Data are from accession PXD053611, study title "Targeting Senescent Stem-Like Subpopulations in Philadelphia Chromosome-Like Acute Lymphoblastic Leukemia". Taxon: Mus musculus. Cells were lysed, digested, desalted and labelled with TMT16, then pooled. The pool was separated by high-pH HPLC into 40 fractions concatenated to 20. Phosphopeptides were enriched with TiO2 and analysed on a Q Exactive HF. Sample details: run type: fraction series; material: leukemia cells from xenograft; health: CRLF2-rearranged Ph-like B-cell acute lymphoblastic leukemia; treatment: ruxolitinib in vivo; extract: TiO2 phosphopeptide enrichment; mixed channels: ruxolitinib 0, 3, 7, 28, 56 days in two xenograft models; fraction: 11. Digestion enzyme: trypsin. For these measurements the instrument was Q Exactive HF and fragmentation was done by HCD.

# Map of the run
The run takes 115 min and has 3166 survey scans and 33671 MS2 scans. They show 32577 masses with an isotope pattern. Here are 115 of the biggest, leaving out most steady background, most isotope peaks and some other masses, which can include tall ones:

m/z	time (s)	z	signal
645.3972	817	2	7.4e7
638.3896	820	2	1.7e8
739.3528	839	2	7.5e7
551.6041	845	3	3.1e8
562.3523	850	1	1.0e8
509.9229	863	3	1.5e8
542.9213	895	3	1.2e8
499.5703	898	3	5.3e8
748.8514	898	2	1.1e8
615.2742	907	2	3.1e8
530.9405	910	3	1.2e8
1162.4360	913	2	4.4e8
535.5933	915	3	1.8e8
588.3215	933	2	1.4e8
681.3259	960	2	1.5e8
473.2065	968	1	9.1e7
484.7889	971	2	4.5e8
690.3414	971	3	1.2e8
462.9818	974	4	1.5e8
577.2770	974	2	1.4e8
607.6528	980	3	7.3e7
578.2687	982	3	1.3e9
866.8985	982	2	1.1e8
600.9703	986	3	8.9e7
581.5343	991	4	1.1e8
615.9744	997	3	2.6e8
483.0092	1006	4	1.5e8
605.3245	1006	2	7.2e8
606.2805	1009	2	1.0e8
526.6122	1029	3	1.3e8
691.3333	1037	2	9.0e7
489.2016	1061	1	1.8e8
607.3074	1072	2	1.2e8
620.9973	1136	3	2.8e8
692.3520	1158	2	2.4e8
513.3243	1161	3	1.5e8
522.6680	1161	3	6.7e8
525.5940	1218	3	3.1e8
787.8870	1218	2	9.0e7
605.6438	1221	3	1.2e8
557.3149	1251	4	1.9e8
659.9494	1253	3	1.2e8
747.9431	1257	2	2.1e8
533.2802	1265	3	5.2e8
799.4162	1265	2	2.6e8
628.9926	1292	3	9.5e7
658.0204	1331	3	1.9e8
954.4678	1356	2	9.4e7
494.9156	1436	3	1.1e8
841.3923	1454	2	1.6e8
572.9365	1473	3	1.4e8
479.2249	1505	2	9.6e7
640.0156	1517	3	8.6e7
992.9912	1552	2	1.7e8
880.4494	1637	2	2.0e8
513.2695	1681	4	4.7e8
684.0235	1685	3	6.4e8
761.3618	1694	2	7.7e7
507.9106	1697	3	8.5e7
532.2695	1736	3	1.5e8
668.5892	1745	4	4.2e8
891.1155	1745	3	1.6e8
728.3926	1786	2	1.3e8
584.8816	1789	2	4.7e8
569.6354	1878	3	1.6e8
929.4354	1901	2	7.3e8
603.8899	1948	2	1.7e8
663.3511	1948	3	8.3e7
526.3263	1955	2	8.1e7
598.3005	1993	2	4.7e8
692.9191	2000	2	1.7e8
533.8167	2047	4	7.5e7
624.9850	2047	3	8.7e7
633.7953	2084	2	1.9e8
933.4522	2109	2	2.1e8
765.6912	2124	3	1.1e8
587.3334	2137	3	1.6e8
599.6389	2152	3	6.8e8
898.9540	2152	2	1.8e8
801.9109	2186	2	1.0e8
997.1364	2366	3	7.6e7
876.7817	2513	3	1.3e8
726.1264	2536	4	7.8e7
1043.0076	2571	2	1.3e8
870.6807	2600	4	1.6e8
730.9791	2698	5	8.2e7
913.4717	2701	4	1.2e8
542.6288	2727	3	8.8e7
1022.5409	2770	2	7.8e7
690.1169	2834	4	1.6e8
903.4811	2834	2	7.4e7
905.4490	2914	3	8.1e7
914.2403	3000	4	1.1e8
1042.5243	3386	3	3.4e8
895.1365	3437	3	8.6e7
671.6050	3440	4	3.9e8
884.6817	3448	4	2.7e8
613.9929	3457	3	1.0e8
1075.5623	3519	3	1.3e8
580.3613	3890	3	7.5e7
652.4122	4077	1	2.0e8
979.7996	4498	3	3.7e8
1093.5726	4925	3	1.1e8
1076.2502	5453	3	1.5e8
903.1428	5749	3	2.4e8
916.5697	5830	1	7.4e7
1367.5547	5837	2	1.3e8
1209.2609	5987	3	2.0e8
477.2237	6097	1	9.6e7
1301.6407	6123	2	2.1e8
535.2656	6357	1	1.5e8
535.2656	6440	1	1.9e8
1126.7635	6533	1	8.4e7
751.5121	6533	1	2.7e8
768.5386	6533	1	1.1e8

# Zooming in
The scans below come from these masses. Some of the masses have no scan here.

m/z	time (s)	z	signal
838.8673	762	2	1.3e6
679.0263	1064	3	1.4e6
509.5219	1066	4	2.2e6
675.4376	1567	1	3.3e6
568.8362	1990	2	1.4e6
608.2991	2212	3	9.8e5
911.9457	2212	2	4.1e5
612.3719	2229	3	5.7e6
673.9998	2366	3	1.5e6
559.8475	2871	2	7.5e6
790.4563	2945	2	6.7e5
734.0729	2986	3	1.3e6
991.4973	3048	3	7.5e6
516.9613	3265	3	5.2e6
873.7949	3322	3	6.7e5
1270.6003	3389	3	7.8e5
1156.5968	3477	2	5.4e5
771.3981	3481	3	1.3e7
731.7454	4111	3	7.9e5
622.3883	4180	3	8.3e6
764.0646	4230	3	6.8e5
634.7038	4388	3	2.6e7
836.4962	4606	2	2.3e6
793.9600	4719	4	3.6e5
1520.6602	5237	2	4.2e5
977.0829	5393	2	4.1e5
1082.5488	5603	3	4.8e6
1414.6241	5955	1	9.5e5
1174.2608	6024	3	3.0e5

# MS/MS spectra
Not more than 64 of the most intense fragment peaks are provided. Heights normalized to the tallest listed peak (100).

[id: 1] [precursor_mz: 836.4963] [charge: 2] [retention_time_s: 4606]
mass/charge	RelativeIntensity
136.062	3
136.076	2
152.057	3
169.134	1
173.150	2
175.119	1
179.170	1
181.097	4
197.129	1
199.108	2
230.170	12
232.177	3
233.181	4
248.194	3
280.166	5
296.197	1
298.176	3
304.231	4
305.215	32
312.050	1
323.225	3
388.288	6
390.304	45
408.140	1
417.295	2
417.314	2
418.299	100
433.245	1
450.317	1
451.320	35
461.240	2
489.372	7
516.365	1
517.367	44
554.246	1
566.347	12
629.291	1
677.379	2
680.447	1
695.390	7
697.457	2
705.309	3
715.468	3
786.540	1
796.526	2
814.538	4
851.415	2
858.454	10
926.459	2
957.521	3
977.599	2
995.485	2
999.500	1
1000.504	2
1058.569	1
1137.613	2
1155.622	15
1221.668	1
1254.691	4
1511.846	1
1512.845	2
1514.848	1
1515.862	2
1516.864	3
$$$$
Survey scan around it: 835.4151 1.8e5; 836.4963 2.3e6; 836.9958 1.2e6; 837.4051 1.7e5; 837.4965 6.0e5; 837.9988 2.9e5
Fragment assignments: y1+ +K[+304.2071] 451.320, y2+ +D 566.347, y3+ +E 695.390, y4+ +Y 858.454, y5+ +V 957.521, y6+ +T 1058.569, y7+ +P 1155.622, y8+ +V 1254.691, b1+ +[+304.2071]-I 418.299, b2+ +V 517.367, b4+ +PT 715.468, b5+ +V 814.538, b6+ +Y 977.599, b8+ +ED 1221.668, y3-H2O+ 677.379, y7-H2O+ 1137.613, b4-H2O+ 697.457, b5-H2O+ 796.526, a1+ 390.304, a2+ 489.372, a5+ 786.540, internal VP-CO 169.134, internal PT-H2O 181.097, internal VP 197.129, internal PT 199.108, internal VPT-H2O 280.166, internal VPT 298.176, internal YED 408.140, internal PTVY 461.240, internal PTVYED 705.309, imm Y 136.076, intact tag 305.215
First choice: [+304.2071]-IVPTVYEDK[+304.2071]
P(correct): 99%

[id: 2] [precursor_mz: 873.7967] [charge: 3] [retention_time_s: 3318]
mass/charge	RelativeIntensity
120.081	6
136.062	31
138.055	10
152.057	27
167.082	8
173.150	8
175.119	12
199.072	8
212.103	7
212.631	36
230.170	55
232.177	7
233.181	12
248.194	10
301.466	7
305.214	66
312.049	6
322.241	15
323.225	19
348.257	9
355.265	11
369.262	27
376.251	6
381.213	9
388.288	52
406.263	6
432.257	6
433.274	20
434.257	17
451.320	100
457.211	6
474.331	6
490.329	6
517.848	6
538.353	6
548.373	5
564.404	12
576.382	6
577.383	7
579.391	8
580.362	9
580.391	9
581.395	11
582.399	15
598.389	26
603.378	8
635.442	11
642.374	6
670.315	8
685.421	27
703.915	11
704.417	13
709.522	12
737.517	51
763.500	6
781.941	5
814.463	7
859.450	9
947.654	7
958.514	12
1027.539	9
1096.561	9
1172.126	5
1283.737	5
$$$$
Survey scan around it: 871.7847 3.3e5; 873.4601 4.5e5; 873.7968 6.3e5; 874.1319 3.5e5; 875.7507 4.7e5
Fragment assignments: no assignments
First choice: unidentified

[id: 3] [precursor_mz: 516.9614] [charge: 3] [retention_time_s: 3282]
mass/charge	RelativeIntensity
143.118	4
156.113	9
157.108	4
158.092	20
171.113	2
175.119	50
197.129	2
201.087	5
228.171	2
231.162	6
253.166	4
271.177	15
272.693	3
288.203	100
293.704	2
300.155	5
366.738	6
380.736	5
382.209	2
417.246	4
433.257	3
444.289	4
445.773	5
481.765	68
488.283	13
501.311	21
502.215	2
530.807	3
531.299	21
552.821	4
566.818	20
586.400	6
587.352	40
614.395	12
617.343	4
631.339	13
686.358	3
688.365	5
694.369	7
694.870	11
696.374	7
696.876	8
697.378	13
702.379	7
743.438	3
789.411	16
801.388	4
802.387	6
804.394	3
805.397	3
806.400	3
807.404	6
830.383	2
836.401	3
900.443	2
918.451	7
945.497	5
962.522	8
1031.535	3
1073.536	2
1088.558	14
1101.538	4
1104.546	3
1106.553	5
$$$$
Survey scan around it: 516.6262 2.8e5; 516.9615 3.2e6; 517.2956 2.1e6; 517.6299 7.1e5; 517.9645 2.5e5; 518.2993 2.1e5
Fragment assignments: y1+ +R 175.119, y2+ +L 288.203, y3+ +E 417.246, y4+ +A 488.283, y5+ +V 587.352, y1-H2O+ 157.108, y1-NH3+ 158.092, y2-NH3+ 271.177, internal GLE 300.155
First choice: [+304.2071]-QGLETEVAELR
P(correct): 90%

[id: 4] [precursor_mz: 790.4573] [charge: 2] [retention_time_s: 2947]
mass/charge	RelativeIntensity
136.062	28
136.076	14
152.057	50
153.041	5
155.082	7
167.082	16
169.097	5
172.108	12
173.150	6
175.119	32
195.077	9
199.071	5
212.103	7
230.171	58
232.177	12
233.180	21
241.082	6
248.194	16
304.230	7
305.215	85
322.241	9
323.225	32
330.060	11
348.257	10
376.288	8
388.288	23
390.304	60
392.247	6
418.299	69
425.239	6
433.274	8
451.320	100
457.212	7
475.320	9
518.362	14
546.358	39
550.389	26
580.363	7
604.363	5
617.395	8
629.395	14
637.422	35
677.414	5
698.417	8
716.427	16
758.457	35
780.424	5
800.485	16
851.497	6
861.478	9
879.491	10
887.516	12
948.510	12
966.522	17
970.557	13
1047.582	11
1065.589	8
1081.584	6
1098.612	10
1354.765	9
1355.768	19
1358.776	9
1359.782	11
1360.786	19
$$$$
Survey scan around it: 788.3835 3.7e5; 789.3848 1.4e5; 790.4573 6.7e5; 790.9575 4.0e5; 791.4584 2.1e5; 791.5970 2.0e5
Fragment assignments: y1+ +K[+304.2071] 451.320, y2+ +V 550.389, y3+ +S 637.422, y4+ +Y 800.485, y5+ +S 887.516, b1+ +[+304.2071]-I 418.299, b2+ +Q 546.358, b4+ +M[+15.9949]S 780.424, y6-CH4SO+ 970.557, y7-CH4SO+ 1098.612, b3-CH4SO+ 629.395, b4-CH4SO+ 716.427, b5-CH4SO+ 879.491, b6-CH4SO+ 966.522, b7-CH4SO+ 1065.589, a1+ 390.304, a2+ 518.362, prec-CH4SO++ 758.457, imm Y 136.076, intact tag 305.215
First choice: [+304.2071]-IQM[+15.9949]SYSVK[+304.2071]
P(correct): 99%

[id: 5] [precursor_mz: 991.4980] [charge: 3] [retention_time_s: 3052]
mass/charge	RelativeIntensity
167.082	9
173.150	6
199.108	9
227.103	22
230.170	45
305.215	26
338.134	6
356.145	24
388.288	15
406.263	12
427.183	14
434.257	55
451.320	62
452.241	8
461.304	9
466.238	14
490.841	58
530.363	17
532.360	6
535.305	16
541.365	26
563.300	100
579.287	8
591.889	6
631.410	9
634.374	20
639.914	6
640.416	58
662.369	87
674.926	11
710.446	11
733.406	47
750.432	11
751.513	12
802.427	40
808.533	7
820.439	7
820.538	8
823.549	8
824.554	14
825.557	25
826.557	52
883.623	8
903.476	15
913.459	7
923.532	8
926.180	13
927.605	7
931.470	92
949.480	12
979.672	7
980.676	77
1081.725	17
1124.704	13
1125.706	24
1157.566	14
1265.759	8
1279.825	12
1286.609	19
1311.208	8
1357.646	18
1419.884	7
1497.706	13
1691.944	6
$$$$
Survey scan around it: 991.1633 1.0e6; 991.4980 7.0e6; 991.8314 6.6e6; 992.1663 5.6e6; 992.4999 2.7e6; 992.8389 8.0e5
Fragment assignments: y1+ +K[+304.2071] 451.320, y2+ +K[+304.2071] 883.623, y3+ +P 980.676, y3++ 490.841, y4+ +T 1081.725, y4++ 541.365, y5++ +T 591.889, y6+ +P 1279.825, y6++ 640.416, b1+ +[+304.2071]-E 434.257, b2+ +E 563.300, b3+ +V 662.369, b4+ +A 733.406, y4-H2O++ 532.360, y6-H2O++ 631.410, y7-H3PO4++ 674.926, y8-H3PO4+ 1419.884, y8-H3PO4++ 710.446, y8-H2O++ 750.432, y12-H3PO4++ 923.532, b5-H3PO4+ 802.427, b6-H3PO4+ 931.470, b8-H3PO4+ 1157.566, b9-H3PO4+ 1286.609, b10-H3PO4+ 1357.646, a1+ 406.263, a2+ 535.305, a3+ 634.374, internal PT 199.108, internal EP 227.103, internal EPE-H2O 338.134, internal EPE 356.145, internal PEEA 427.183, internal PK[+304.2071] 530.363, intact tag 305.215
First choice: [+304.2071]-EEVAS[+79.9663]EPEEAAS[+79.9663]PTTPK[+304.2071]K[+304.2071]
P(correct): 99%

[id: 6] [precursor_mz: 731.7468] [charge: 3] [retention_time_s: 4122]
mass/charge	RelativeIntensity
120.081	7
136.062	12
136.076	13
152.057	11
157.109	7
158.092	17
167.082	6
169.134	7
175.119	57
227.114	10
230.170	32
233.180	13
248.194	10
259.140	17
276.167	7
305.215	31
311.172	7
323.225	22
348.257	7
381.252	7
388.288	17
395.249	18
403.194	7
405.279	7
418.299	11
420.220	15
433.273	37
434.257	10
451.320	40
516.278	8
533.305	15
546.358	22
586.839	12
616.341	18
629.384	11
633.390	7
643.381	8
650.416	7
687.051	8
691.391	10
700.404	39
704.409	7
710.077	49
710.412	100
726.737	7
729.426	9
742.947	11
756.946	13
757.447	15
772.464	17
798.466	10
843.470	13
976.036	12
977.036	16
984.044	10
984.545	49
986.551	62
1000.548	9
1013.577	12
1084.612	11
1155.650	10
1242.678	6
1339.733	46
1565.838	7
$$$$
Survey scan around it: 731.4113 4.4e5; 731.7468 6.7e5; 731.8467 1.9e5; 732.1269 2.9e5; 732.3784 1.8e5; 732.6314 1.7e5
Fragment assignments: y1+ +R 175.119, b1+ +[+304.2071]-Q 433.273, b2+ +I 546.358, b3+ +S 633.390, b4++ +R 395.249, b9++ 586.839, b10++ +I 643.381, b11++ +N 700.404, b12++ +L 756.946, y1-H2O+ 157.109, y1-NH3+ 158.092, b4-NH3+ 772.464, b9-NH3+ 1155.650, b11-H2O++ 691.391, a1+ 405.279, intact tag 305.215, b12++ isotope 757.447
First choice: [+304.2071]-QISRPSAAGINLM[+15.9949]IGSVR via the M+3 peak
P(correct): 75%
Other candidates: [+304.2071]-QISRPSAAGIN[+0.9840]LM[+15.9949]IGSVR via the M+2 peak (confidence 15%)

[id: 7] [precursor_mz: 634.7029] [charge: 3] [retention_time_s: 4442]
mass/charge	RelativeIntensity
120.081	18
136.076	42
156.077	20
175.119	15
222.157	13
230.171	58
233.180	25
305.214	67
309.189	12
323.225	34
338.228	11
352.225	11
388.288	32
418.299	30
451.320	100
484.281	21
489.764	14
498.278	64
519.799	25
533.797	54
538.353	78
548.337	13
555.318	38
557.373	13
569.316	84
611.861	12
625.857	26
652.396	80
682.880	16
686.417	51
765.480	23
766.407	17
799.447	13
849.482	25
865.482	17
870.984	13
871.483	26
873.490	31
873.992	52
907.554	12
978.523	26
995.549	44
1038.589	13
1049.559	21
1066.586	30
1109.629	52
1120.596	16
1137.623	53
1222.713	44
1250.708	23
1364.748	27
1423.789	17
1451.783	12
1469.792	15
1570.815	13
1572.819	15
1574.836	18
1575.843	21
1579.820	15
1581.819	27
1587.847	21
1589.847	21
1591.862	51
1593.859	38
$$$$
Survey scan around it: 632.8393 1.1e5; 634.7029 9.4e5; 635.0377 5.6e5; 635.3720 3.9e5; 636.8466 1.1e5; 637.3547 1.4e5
Fragment assignments: y1+ +K[+304.2071] 451.320, y2+ +S 538.353, y3+ +N 652.396, y4+ +L 765.480, y6+ +AA 907.554, b1+ +[+304.2071]-L 418.299, b3++ +RE 352.225, b5+ +YE 995.549, b5++ 498.278, b6+ +A 1066.586, b6++ 533.797, b7+ +A 1137.623, b7++ 569.316, b8+ +L 1250.708, b8++ 625.857, b9+ +N 1364.748, b9++ 682.880, b10+ +S 1451.783, b2-NH3+ 557.373, b3-NH3+ 686.417, b4-NH3+ 849.482, b5-NH3+ 978.523, b5-NH3++ 489.764, b6-NH3+ 1049.559, b7-NH3+ 1120.596, a6+ 1038.589, a7+ 1109.629, a8+ 1222.713, a10+ 1423.789, imm Y 136.076, intact tag 305.214
First choice: [+304.2071]-LREYEAALNSK[+304.2071]
P(correct): 99%

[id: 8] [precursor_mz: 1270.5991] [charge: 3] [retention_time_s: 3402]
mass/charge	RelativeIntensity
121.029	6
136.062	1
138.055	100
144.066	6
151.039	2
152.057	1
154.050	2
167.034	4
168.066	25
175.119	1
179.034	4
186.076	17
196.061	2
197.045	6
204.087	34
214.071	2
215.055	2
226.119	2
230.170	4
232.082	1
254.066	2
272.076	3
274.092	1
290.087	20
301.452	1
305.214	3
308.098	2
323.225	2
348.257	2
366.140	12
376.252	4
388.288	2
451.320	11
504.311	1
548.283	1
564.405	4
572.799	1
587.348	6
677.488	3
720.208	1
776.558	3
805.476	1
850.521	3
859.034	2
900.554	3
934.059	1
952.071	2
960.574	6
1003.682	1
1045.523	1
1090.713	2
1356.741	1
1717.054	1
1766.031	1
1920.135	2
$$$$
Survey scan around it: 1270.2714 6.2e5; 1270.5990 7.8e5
Fragment assignments: y1+ +K[+304.2071] 451.320, y2+ +L 564.405, y3+ +L 677.488, y4+ +V 776.558, y7+ +GAV 1003.682, y8+ +S 1090.713, b1+ +[+304.2071]-A 376.252, a1+ 348.257, ox HexNAc fragment 138.055, ox HexNAc fragment 144.066, ox HexNAc-2H2O 168.066, ox HexNAc-H2O 186.076, ox HexNAc 204.087, ox NeuGc-H2O 290.087, ox NeuGc 308.098, ox HexHexNAc 366.140, Y0++ 859.034, Y1++ 960.574, Y0+ 1717.054, Y1+ 1920.135, intact tag 305.214
First choice: [+304.2071]-AN[+2091.7248]HSGAVVLLK[+304.2071] via the M+1 peak
P(correct): 90%

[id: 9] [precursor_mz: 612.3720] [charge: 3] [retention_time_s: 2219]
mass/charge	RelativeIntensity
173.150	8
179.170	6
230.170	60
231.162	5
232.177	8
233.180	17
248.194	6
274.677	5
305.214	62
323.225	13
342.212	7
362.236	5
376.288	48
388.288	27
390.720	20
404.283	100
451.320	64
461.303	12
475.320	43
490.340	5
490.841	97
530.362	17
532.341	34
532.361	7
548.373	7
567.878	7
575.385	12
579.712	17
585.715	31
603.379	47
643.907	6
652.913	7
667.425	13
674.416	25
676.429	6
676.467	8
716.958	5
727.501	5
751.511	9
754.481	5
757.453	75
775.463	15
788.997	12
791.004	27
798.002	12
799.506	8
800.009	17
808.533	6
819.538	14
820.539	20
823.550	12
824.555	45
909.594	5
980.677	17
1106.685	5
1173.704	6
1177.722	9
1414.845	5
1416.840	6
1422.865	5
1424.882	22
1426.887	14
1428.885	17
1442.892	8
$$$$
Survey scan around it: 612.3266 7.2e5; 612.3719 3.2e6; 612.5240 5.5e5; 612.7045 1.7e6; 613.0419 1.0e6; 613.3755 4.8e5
Fragment assignments: no assignments
First choice: unidentified

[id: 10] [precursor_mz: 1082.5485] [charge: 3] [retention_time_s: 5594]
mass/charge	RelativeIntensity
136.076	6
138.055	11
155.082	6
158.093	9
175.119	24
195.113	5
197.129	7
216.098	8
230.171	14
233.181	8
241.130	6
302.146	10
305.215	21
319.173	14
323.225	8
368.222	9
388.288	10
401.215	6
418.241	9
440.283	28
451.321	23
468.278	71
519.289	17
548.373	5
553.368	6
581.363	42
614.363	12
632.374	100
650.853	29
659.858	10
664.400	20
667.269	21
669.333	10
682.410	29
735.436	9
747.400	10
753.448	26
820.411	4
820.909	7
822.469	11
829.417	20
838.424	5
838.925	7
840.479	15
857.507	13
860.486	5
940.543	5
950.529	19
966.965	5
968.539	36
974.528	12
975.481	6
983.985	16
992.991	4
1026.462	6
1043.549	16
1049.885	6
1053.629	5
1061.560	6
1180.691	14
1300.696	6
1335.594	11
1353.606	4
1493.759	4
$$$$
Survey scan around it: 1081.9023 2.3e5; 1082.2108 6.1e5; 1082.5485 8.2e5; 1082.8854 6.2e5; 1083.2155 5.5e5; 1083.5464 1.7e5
Fragment assignments: y1+ +R 175.119, y3+ +GS 319.173, y4+ +V 418.241, y5+ +T 519.289, y6+ +I 632.374, y7+ +D 747.400, y8+ +L 860.486, y9+ +N 974.528, y10+ +S 1061.560, b1+ +[+304.2071]-Y 468.278, b2+ +L 581.363, b3+ +T 682.410, b4+ +A 753.448, b5+ +S 840.479, b6+ +Q 968.539, b8+ +LV 1180.691, y1-NH3+ 158.093, y3-NH3+ 302.146, y4-NH3+ 401.215, y6-H2O+ 614.363, y10-H2O+ 1043.549, y12-H3PO4+ 1300.696, y12-H3PO4++ 650.853, y15-H3PO4++ 829.417, y18-H3PO4++ 983.985, b3-H2O+ 664.400, b4-H2O+ 735.436, b5-H2O+ 822.469, b6-H2O+ 950.529, a1+ 440.283, a2+ 553.368, a6+ 940.543, internal PP 195.113, internal VP 197.129, internal SQ 216.098, internal PPDNQD 667.269, imm Y 136.076, intact tag 305.215
First choice: [+304.2071]-YLTASQLVPPDNQDT[+79.9663]RSNLDITVGSR via the M+1 peak
P(correct): 60%
Other candidates: [+304.2071]-YLTASQLVPPDNQDTRS[+79.9663]NLDITVGSR via the M+1 peak (confidence 40%)

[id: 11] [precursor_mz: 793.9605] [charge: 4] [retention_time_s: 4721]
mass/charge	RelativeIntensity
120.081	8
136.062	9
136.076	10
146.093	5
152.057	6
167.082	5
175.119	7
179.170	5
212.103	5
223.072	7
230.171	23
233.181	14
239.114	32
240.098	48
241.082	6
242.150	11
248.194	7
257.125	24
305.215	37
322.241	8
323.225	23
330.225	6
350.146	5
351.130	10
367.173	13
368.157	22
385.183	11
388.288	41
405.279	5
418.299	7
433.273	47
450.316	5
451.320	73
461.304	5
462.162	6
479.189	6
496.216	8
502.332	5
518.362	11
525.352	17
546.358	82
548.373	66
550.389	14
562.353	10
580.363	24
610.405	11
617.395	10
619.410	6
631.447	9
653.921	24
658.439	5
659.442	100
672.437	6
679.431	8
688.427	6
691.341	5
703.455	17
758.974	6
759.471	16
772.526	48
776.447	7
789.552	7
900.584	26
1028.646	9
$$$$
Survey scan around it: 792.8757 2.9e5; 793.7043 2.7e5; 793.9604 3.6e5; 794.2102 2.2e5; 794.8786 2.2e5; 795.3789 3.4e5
Fragment assignments: y1+ +K[+304.2071] 451.320, y2+ +V 550.389, y3+ +E 679.431, b1+ +[+304.2071]-Q 433.273, b2+ +L 546.358, b3+ +L 659.442, b4+ +L 772.526, y7-H2O++ 703.455, a1+ 405.279, a2+ 518.362, a3+ 631.447, intact tag 305.215
First choice: [+304.2071]-QLLLLLC[+57.0215]SEEN[+0.9840]MQK[+304.2071]ALEVK[+304.2071]
P(correct): 60%
Other candidates: [+304.2071]-QLLLLLC[+57.0215]SEENMQ[+0.9840]K[+304.2071]ALEVK[+304.2071] (confidence 15%); [+304.2071]-QLLLLLC[+57.0215]SEENMQK[+304.2071]ALEVK[+304.2071] via the M+1 peak (confidence 5%)

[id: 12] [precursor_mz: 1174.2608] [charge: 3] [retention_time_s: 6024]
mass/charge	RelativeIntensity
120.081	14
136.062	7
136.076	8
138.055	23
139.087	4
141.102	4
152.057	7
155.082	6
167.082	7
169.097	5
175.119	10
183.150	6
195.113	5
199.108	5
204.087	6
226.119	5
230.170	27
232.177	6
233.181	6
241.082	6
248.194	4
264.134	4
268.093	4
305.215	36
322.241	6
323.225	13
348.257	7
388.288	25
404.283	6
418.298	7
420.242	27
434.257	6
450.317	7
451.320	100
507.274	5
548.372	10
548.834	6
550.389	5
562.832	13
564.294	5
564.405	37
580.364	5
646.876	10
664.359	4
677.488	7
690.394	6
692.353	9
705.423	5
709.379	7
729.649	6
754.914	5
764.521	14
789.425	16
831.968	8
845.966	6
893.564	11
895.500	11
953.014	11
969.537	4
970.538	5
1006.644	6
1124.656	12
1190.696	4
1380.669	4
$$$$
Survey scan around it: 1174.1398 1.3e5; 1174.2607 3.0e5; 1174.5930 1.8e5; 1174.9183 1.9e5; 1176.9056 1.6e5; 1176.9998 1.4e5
Fragment assignments: y1+ +K[+304.2071] 451.320, y2+ +L 564.405, y3+ +L 677.488, y4+ +S 764.521, y5+ +E 893.564, y6+ +I 1006.644, b1+ +[+304.2071]-D 420.242, b2+ +S 507.274, b3+ +G 564.294, b4+ +Q 692.353, b5+ +K[+304.2071] 1124.656, b5++ 562.832, b7++ +PA 646.876, b8++ +S 690.394, b9++ +E 754.914, y8-H3PO4+ 1190.696, b10-H3PO4++ 789.425, b11-H3PO4++ 845.966, b12-H3PO4++ 895.500, b13-H3PO4++ 953.014, a4+ 664.359, internal PA-CO 141.102, internal PA 169.097, internal SGQK[+304.2071] 705.423, intact tag 305.215
First choice: [+304.2071]-DSGQK[+304.2071]PASES[+79.9663]LVDETS[+79.9663]DIESLLK[+304.2071]
P(correct): 75%
Other candidates: [+304.2071]-DSGQK[+304.2071]PASES[+79.9663]LVDET[+79.9663]SDIESLLK[+304.2071] (confidence 20%)

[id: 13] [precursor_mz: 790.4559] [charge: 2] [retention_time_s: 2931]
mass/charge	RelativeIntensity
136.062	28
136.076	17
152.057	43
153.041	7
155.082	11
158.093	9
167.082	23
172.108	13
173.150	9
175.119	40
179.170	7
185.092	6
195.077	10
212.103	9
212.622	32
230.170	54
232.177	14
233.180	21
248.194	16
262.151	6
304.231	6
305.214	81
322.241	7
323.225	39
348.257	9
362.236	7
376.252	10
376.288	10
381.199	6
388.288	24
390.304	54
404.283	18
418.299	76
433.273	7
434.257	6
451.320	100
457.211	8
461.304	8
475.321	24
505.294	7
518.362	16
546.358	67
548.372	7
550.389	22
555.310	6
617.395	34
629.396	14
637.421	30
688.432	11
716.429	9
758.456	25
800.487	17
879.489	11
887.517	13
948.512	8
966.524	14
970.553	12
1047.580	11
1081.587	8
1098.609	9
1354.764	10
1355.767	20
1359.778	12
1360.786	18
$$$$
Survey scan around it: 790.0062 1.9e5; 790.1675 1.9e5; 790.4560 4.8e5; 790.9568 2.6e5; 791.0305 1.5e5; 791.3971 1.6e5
Same precursor as scan 4 and at about the same time. The peaks in common include scan 4's b1+, b2+, y1+, y2+, y3+, y4+ and y5+.
Fragment assignments: y1+ +K[+304.2071] 451.320, y2+ +V 550.389, y3+ +S 637.421, y4+ +Y 800.487, y5+ +S 887.517, b1+ +[+304.2071]-I 418.299, b2+ +Q 546.358, y6-CH4SO+ 970.553, y7-CH4SO+ 1098.609, b3-CH4SO+ 629.396, b4-CH4SO+ 716.429, b5-CH4SO+ 879.489, b6-CH4SO+ 966.524, a1+ 390.304, a2+ 518.362, prec-CH4SO++ 758.456, imm Y 136.076, intact tag 305.214
First choice: [+304.2071]-IQM[+15.9949]SYSVK[+304.2071]
P(correct): 99%

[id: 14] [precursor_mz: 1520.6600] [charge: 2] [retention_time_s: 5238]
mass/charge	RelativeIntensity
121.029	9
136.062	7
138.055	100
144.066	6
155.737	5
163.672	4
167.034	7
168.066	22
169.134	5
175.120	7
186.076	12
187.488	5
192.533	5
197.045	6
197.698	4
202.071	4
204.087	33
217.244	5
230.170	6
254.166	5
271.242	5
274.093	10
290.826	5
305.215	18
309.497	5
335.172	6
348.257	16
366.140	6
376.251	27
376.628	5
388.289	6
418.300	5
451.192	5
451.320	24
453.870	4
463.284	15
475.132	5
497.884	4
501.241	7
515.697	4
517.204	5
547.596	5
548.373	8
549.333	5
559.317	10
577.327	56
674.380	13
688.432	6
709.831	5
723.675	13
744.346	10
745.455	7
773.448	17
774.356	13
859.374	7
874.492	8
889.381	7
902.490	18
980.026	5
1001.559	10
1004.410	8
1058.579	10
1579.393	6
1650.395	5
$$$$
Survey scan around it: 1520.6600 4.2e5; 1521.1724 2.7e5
Fragment assignments: y1+ +R 175.120, b1+ +[+304.2071]-A 376.251, b2+ +S 463.284, b3+ +N 577.327, b4+ +P 674.380, b5+ +V 773.448, b6+ +E 902.490, b7+ +V 1001.559, b8+ +G 1058.579, b3-H2O+ 559.317, a1+ 348.257, a3+ 549.333, a5+ 745.455, a6+ 874.492, internal EDDD 475.132, intact tag 305.215
First choice: [+304.2071]-ASNPVEVGIQVT[+79.9663]PEDDDC[+57.0215]LSTSS[+79.9663]R
P(correct): 20%
Other candidates: [+304.2071]-ASNPVEVGIQVT[+79.9663]PEDDDC[+57.0215]LSTS[+79.9663]SR (confidence 20%); [+304.2071]-ASNPVEVGIQVT[+79.9663]PEDDDC[+57.0215]LS[+79.9663]TSSR (confidence 15%); [+304.2071]-ASNPVEVGIQVT[+79.9663]PEDDDC[+57.0215]LST[+79.9663]SSR (confidence 10%)

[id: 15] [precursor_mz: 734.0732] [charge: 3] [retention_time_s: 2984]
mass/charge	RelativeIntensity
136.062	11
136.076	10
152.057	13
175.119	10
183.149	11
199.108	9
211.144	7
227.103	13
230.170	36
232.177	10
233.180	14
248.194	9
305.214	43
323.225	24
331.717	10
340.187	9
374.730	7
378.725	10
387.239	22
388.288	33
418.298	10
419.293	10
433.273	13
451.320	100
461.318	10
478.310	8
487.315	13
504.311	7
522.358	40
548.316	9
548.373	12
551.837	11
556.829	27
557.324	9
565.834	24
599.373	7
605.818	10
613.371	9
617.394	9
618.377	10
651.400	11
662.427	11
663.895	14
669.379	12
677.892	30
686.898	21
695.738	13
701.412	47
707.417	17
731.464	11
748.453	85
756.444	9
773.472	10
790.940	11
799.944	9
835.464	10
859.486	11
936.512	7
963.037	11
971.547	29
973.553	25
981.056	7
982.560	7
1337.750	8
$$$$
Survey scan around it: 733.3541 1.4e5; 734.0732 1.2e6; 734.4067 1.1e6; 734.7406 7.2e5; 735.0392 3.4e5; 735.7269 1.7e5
Fragment assignments: no assignments
First choice: none found

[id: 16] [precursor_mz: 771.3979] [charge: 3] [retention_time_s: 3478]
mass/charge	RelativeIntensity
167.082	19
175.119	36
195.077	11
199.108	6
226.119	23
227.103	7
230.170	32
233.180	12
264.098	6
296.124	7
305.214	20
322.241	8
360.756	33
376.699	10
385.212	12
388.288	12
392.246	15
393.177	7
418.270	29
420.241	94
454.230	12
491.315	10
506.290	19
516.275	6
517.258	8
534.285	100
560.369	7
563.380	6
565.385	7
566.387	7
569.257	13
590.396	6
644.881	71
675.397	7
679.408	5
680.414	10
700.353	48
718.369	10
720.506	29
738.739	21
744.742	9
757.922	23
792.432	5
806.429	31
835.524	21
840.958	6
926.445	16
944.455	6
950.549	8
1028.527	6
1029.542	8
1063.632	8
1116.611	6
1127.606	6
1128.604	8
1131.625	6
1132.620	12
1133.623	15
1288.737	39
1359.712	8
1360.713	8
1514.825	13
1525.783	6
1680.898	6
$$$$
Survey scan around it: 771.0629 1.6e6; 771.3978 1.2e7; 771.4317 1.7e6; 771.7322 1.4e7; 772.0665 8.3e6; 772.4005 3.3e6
Fragment assignments: y1+ +R 175.119, y3+ +IK[+304.2071] 720.506, y3++ 360.756, y4+ +D 835.524, y4++ 418.270, y8++ 644.881, y10++ +PE 757.922, b1+ +[+304.2071]-D 420.241, b2+ +N 534.285, y2-NH3+ 590.396, y11-H3PO4++ 792.432, y12-H3PO4++ 840.958, b2-H2O+ 516.275, b2-NH3+ 517.258, b4-H3PO4+ 700.353, b6-H3PO4+ 926.445, a1+ 392.246, a2+ 506.290, prec-H3PO4+++ 738.739, internal PE-CO 199.108, internal PQ 226.119, internal PE 227.103, internal PQLD 454.230, internal PQLDD 569.257, intact tag 305.214
First choice: [+304.2071]-DNPS[+79.9663]PEPQLDDIK[+304.2071]R
P(correct): 99%

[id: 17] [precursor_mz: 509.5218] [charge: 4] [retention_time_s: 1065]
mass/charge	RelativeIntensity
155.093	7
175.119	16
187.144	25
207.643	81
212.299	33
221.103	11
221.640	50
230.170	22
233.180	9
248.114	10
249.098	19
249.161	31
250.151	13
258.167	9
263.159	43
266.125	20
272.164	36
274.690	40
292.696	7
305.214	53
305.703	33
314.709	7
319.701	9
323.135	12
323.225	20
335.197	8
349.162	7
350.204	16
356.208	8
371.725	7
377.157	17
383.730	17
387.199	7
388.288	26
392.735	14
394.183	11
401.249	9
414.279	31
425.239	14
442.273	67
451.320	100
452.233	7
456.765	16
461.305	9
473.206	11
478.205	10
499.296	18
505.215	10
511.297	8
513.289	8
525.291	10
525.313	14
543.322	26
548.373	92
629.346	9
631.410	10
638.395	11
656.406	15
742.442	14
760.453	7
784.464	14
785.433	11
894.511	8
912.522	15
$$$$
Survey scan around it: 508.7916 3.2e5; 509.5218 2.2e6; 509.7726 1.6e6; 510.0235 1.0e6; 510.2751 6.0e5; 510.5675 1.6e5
Fragment assignments: y1+ +K[+304.2071] 451.320, y2+ +P 548.373, y2++ 274.690, b1+ +[+304.2071]-H 442.273, b1++ 221.640, b2+ +T 543.322, b2++ 272.164, b3+ +L 656.406, b4+ +Q 784.464, b4++ 392.735, b5+ +Q 912.522, b5++ 456.765, b6++ +H 525.291, y3-H3PO4+ 631.410, y4-H3PO4+ 760.453, y6-H3PO4++ 513.289, b2-H2O+ 525.313, b2-H2O++ 263.159, b3-H2O+ 638.395, b3-H2O++ 319.701, b4-H2O++ 383.730, b5-H2O+ 894.511, a1+ 414.279, internal QH 266.125, internal QQH 394.183, intact tag 305.214
First choice: [+304.2071]-HTLQQHQET[+79.9663]PK[+304.2071]
P(correct): 99%

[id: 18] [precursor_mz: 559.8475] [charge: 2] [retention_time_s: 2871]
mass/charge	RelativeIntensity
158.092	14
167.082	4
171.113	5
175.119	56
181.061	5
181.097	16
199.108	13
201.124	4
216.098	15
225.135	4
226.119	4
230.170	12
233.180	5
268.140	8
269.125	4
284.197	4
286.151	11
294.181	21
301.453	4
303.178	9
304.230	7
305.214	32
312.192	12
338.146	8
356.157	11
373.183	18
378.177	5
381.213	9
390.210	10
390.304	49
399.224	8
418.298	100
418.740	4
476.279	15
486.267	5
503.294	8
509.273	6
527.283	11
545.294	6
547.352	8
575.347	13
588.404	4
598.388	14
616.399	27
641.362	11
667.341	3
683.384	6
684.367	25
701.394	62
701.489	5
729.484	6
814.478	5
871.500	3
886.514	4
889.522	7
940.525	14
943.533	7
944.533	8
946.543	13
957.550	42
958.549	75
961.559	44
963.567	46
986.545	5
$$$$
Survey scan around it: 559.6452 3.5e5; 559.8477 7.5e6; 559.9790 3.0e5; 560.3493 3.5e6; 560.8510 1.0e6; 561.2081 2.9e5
Fragment assignments: y1+ +R 175.119, y2+ +Q 303.178, y3+ +S 390.210, y4+ +I 503.294, y6+ +PT 701.394, b1+ +[+304.2071]-L 418.298, b3+ +PT 616.399, b4+ +I 729.484, y1-NH3+ 158.092, y2-NH3+ 286.151, y3-NH3+ 373.183, y4-NH3+ 486.267, y6-H2O+ 683.384, y6-NH3+ 684.367, b3-H2O+ 598.388, a1+ 390.304, a3+ 588.404, a4+ 701.489, internal PT-CO 171.113, internal PT-H2O 181.097, internal PT 199.108, internal IS 201.124, internal SQ 216.098, internal PTI-H2O 294.181, internal PTI 312.192, internal PTIS 399.224, internal PTISQ 527.283, intact tag 305.214
First choice: [+304.2071]-LPTISQR
P(correct): 99%

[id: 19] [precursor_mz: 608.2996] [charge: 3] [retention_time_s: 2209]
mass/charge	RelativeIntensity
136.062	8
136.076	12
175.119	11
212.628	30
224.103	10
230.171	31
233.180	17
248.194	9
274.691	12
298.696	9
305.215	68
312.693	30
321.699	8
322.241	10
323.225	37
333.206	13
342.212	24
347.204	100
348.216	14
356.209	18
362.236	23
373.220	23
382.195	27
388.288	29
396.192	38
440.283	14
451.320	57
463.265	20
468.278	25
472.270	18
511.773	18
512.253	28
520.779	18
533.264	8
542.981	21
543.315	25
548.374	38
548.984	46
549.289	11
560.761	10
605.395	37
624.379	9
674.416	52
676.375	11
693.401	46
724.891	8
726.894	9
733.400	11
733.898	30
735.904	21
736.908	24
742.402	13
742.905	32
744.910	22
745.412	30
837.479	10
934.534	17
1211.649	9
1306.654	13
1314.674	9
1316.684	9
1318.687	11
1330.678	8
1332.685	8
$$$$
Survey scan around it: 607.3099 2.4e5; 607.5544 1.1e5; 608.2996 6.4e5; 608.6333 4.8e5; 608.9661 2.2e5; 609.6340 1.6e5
Fragment assignments: y1+ +K[+304.2071] 451.320, y2+ +P 548.374, y2++ 274.691, y3+ +G 605.395, b1+ +[+304.2071]-Y 468.278, b2+ +R 624.379, b2++ 312.693, b3++ +S[+79.9663] 396.192, y4-H3PO4+ 674.416, y5-H3PO4+ 837.479, y6-H3PO4+ 934.534, b3-H3PO4+ 693.401, b3-H3PO4++ 347.204, b6-H3PO4++ 560.761, a1+ 440.283, imm Y 136.076, intact tag 305.215
First choice: [+304.2071]-YRS[+79.9663]PYS[+79.9663]GPK[+304.2071]
P(correct): 99%

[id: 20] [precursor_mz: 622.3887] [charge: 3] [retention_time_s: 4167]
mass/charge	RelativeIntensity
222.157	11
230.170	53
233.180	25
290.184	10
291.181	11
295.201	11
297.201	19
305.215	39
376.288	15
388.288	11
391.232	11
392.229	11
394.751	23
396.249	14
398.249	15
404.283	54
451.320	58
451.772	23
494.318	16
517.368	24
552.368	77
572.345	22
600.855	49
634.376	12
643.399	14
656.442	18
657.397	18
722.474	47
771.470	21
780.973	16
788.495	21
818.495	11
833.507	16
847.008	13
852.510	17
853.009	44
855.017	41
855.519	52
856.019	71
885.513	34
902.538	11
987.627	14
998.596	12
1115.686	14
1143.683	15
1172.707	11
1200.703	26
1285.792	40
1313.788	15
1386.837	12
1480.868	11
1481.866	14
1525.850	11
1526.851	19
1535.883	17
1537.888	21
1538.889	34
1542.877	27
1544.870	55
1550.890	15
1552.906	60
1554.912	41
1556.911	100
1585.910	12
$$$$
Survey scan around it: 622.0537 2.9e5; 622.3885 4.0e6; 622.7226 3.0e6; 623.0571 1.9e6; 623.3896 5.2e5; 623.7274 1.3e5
Fragment assignments: y1+ +K[+304.2071] 451.320, y2+ +T 552.368, y4+ +GI 722.474, b1+ +[+304.2071]-V 404.283, b2+ +L 517.368, b4+ +RD 788.495, b4++ 394.751, b5+ +N 902.538, b5++ 451.772, b7+ +IQ 1143.683, b7++ 572.345, b8+ +G 1200.703, b8++ 600.855, b9+ +I 1313.788, b9++ 657.397, y5-NH3+ 833.507, b3-NH3+ 656.442, b4-NH3+ 771.470, b5-NH3+ 885.513, b6-NH3+ 998.596, a1+ 376.288, a7+ 1115.686, a8+ 1172.707, a9+ 1285.792, intact tag 305.215
First choice: [+304.2071]-VLRDNIQGITK[+304.2071]
P(correct): 99%

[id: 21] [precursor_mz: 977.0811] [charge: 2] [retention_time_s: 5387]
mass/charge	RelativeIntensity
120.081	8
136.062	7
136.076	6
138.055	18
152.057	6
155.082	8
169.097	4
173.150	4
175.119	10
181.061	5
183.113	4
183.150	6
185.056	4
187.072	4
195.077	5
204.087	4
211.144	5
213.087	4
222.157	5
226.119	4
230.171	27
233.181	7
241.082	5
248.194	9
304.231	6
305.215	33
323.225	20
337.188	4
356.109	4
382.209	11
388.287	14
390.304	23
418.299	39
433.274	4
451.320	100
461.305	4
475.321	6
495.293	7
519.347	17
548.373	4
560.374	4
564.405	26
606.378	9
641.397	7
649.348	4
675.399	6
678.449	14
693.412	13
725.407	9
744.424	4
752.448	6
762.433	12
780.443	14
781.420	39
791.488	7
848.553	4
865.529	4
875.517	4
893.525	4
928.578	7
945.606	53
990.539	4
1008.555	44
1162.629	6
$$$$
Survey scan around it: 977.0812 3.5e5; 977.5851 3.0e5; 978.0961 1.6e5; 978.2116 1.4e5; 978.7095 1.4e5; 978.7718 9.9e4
Fragment assignments: y1+ +K[+304.2071] 451.320, y2+ +I 564.405, y3+ +N 678.449, y5+ +GL 848.553, y6+ +P 945.606, b1+ +[+304.2071]-L 418.299, b2+ +T 519.347, b3+ +S 606.378, b4+ +S 693.412, b5+ +S 780.443, b6+ +I 893.525, b7+ +D 1008.555, b9+ +PG 1162.629, y6-NH3+ 928.578, b4-H2O+ 675.399, b5-H2O+ 762.433, b6-H2O+ 875.517, b7-H2O+ 990.539, a1+ 390.304, a5+ 752.448, a6+ 865.529, internal PG 155.082, internal DP 213.087, internal PGLN 382.209, internal PGLNI 495.293, intact tag 305.215
First choice: [+304.2071]-LTSSSIDPGLNIK[+304.2071]
P(correct): 99%

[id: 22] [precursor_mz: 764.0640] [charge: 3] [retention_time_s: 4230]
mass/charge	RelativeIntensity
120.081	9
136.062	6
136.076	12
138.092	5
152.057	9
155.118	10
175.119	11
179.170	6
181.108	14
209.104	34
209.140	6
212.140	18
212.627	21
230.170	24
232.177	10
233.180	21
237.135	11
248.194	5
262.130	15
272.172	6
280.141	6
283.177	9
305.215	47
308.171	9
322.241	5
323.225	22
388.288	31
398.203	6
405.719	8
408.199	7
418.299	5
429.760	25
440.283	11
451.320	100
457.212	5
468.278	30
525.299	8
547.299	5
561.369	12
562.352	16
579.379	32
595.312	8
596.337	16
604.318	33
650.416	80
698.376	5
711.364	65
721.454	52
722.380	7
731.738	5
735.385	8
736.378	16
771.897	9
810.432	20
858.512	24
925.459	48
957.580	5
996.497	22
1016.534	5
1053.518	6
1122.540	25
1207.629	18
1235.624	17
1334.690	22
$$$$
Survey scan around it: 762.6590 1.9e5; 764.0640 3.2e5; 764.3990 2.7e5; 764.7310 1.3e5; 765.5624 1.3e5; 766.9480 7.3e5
Fragment assignments: y1+ +K[+304.2071] 451.320, y2+ +Q 579.379, y3+ +A 650.416, y4+ +A 721.454, y5+ +H 858.512, y5++ 429.760, y6+ +V 957.580, b1+ +[+304.2071]-Y 468.278, b2+ +G 525.299, b3+ +A 596.337, b4+ +D 711.364, b5+ +V 810.432, b6+ +D 925.459, b7+ +A 996.497, b8+ +G 1053.518, y2-H2O+ 561.369, y2-NH3+ 562.352, b9-H3PO4+ 1122.540, b10-H3PO4+ 1235.624, b11-H3PO4+ 1334.690, b12-H3PO4++ 736.378, b13-H3PO4++ 771.897, a1+ 440.283, internal HA-CO 181.108, internal HA 209.104, internal VH-CO 209.140, internal VH 237.135, internal HAA 280.141, internal VHA 308.171, internal HAAQ 408.199, imm Y 136.076, intact tag 305.215
First choice: [+304.2071]-YGADVDAGS[+79.9663]IVHAAQK[+304.2071]
P(correct): 99%

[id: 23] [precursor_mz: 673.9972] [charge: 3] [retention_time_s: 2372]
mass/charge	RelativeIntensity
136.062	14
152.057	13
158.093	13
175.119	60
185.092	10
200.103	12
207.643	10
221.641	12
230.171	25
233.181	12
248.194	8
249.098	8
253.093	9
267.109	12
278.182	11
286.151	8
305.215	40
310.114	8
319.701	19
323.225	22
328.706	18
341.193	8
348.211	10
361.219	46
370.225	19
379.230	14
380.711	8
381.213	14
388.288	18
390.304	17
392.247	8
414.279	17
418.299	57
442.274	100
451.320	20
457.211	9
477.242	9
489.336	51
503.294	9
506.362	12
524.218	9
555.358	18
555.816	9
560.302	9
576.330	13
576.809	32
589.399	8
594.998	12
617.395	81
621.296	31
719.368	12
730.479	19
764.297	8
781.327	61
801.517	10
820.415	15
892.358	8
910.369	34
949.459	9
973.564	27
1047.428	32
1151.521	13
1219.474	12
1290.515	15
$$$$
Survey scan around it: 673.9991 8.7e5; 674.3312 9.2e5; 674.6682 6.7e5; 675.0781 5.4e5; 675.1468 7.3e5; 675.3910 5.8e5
Fragment assignments: y1+ +R 175.119, y4+ +SSQ 477.242, y6+ +GS 621.296, y7+ +C[+57.0215] 781.327, y8+ +E 910.369, y9+ +H 1047.428, y9++ 524.218, y11+ +GD 1219.474, y12+ +A 1290.515, b1+ +[+304.2071]-L 418.299, b2+ +A 489.336, b3+ +Q 617.395, b4+ +I 730.479, b5+ +A 801.517, b7+ +GD 973.564, b8++ +H 555.816, y1-NH3+ 158.093, y2-NH3+ 286.151, y7-NH3+ 764.297, y8-H2O+ 892.358, a1+ 390.304, a3+ 589.399, internal AQ 200.103, internal HE-H2O 249.098, internal DH 253.093, internal HE 267.109, internal GDH 310.114, intact tag 305.215
First choice: [+304.2071]-LAQIAGDHEC[+57.0215]GSSSQR
P(correct): 90%

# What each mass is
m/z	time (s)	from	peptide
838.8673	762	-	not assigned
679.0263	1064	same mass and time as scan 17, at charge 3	[+304.2071]-HTLQQHQET[+79.9663]PK[+304.2071]
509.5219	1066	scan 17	[+304.2071]-HTLQQHQET[+79.9663]PK[+304.2071]
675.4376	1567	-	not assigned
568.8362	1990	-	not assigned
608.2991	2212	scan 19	[+304.2071]-YRS[+79.9663]PYS[+79.9663]GPK[+304.2071]
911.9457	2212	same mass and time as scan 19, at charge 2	[+304.2071]-YRS[+79.9663]PYS[+79.9663]GPK[+304.2071]
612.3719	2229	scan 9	not assigned
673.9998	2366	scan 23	[+304.2071]-LAQIAGDHEC[+57.0215]GSSSQR
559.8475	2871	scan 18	[+304.2071]-LPTISQR
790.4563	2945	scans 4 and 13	[+304.2071]-IQM[+15.9949]SYSVK[+304.2071]
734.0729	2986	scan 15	not assigned
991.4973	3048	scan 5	[+304.2071]-EEVAS[+79.9663]EPEEAAS[+79.9663]PTTPK[+304.2071]K[+304.2071]
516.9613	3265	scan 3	[+304.2071]-QGLETEVAELR
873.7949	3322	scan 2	not assigned
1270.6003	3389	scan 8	[+304.2071]-AN[+2091.7248]HSGAVVLLK[+304.2071] via the M+1 peak
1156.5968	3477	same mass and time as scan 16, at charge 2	[+304.2071]-DNPS[+79.9663]PEPQLDDIK[+304.2071]R
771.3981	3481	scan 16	[+304.2071]-DNPS[+79.9663]PEPQLDDIK[+304.2071]R
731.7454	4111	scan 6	[+304.2071]-QISRPSAAGINLM[+15.9949]IGSVR via the M+3 peak (uncertain)
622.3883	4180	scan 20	[+304.2071]-VLRDNIQGITK[+304.2071]
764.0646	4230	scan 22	[+304.2071]-YGADVDAGS[+79.9663]IVHAAQK[+304.2071]
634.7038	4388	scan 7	[+304.2071]-LREYEAALNSK[+304.2071]
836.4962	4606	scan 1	[+304.2071]-IVPTVYEDK[+304.2071]
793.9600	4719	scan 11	[+304.2071]-QLLLLLC[+57.0215]SEEN[+0.9840]MQK[+304.2071]ALEVK[+304.2071] (uncertain)
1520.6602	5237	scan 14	[+304.2071]-ASNPVEVGIQVT[+79.9663]PEDDDC[+57.0215]LSTSS[+79.9663]R (only a guess)
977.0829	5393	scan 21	[+304.2071]-LTSSSIDPGLNIK[+304.2071]
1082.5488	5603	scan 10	[+304.2071]-YLTASQLVPPDNQDT[+79.9663]RSNLDITVGSR via the M+1 peak (site uncertain)
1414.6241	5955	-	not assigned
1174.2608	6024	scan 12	[+304.2071]-DSGQK[+304.2071]PASES[+79.9663]LVDETS[+79.9663]DIESLLK[+304.2071] (site uncertain)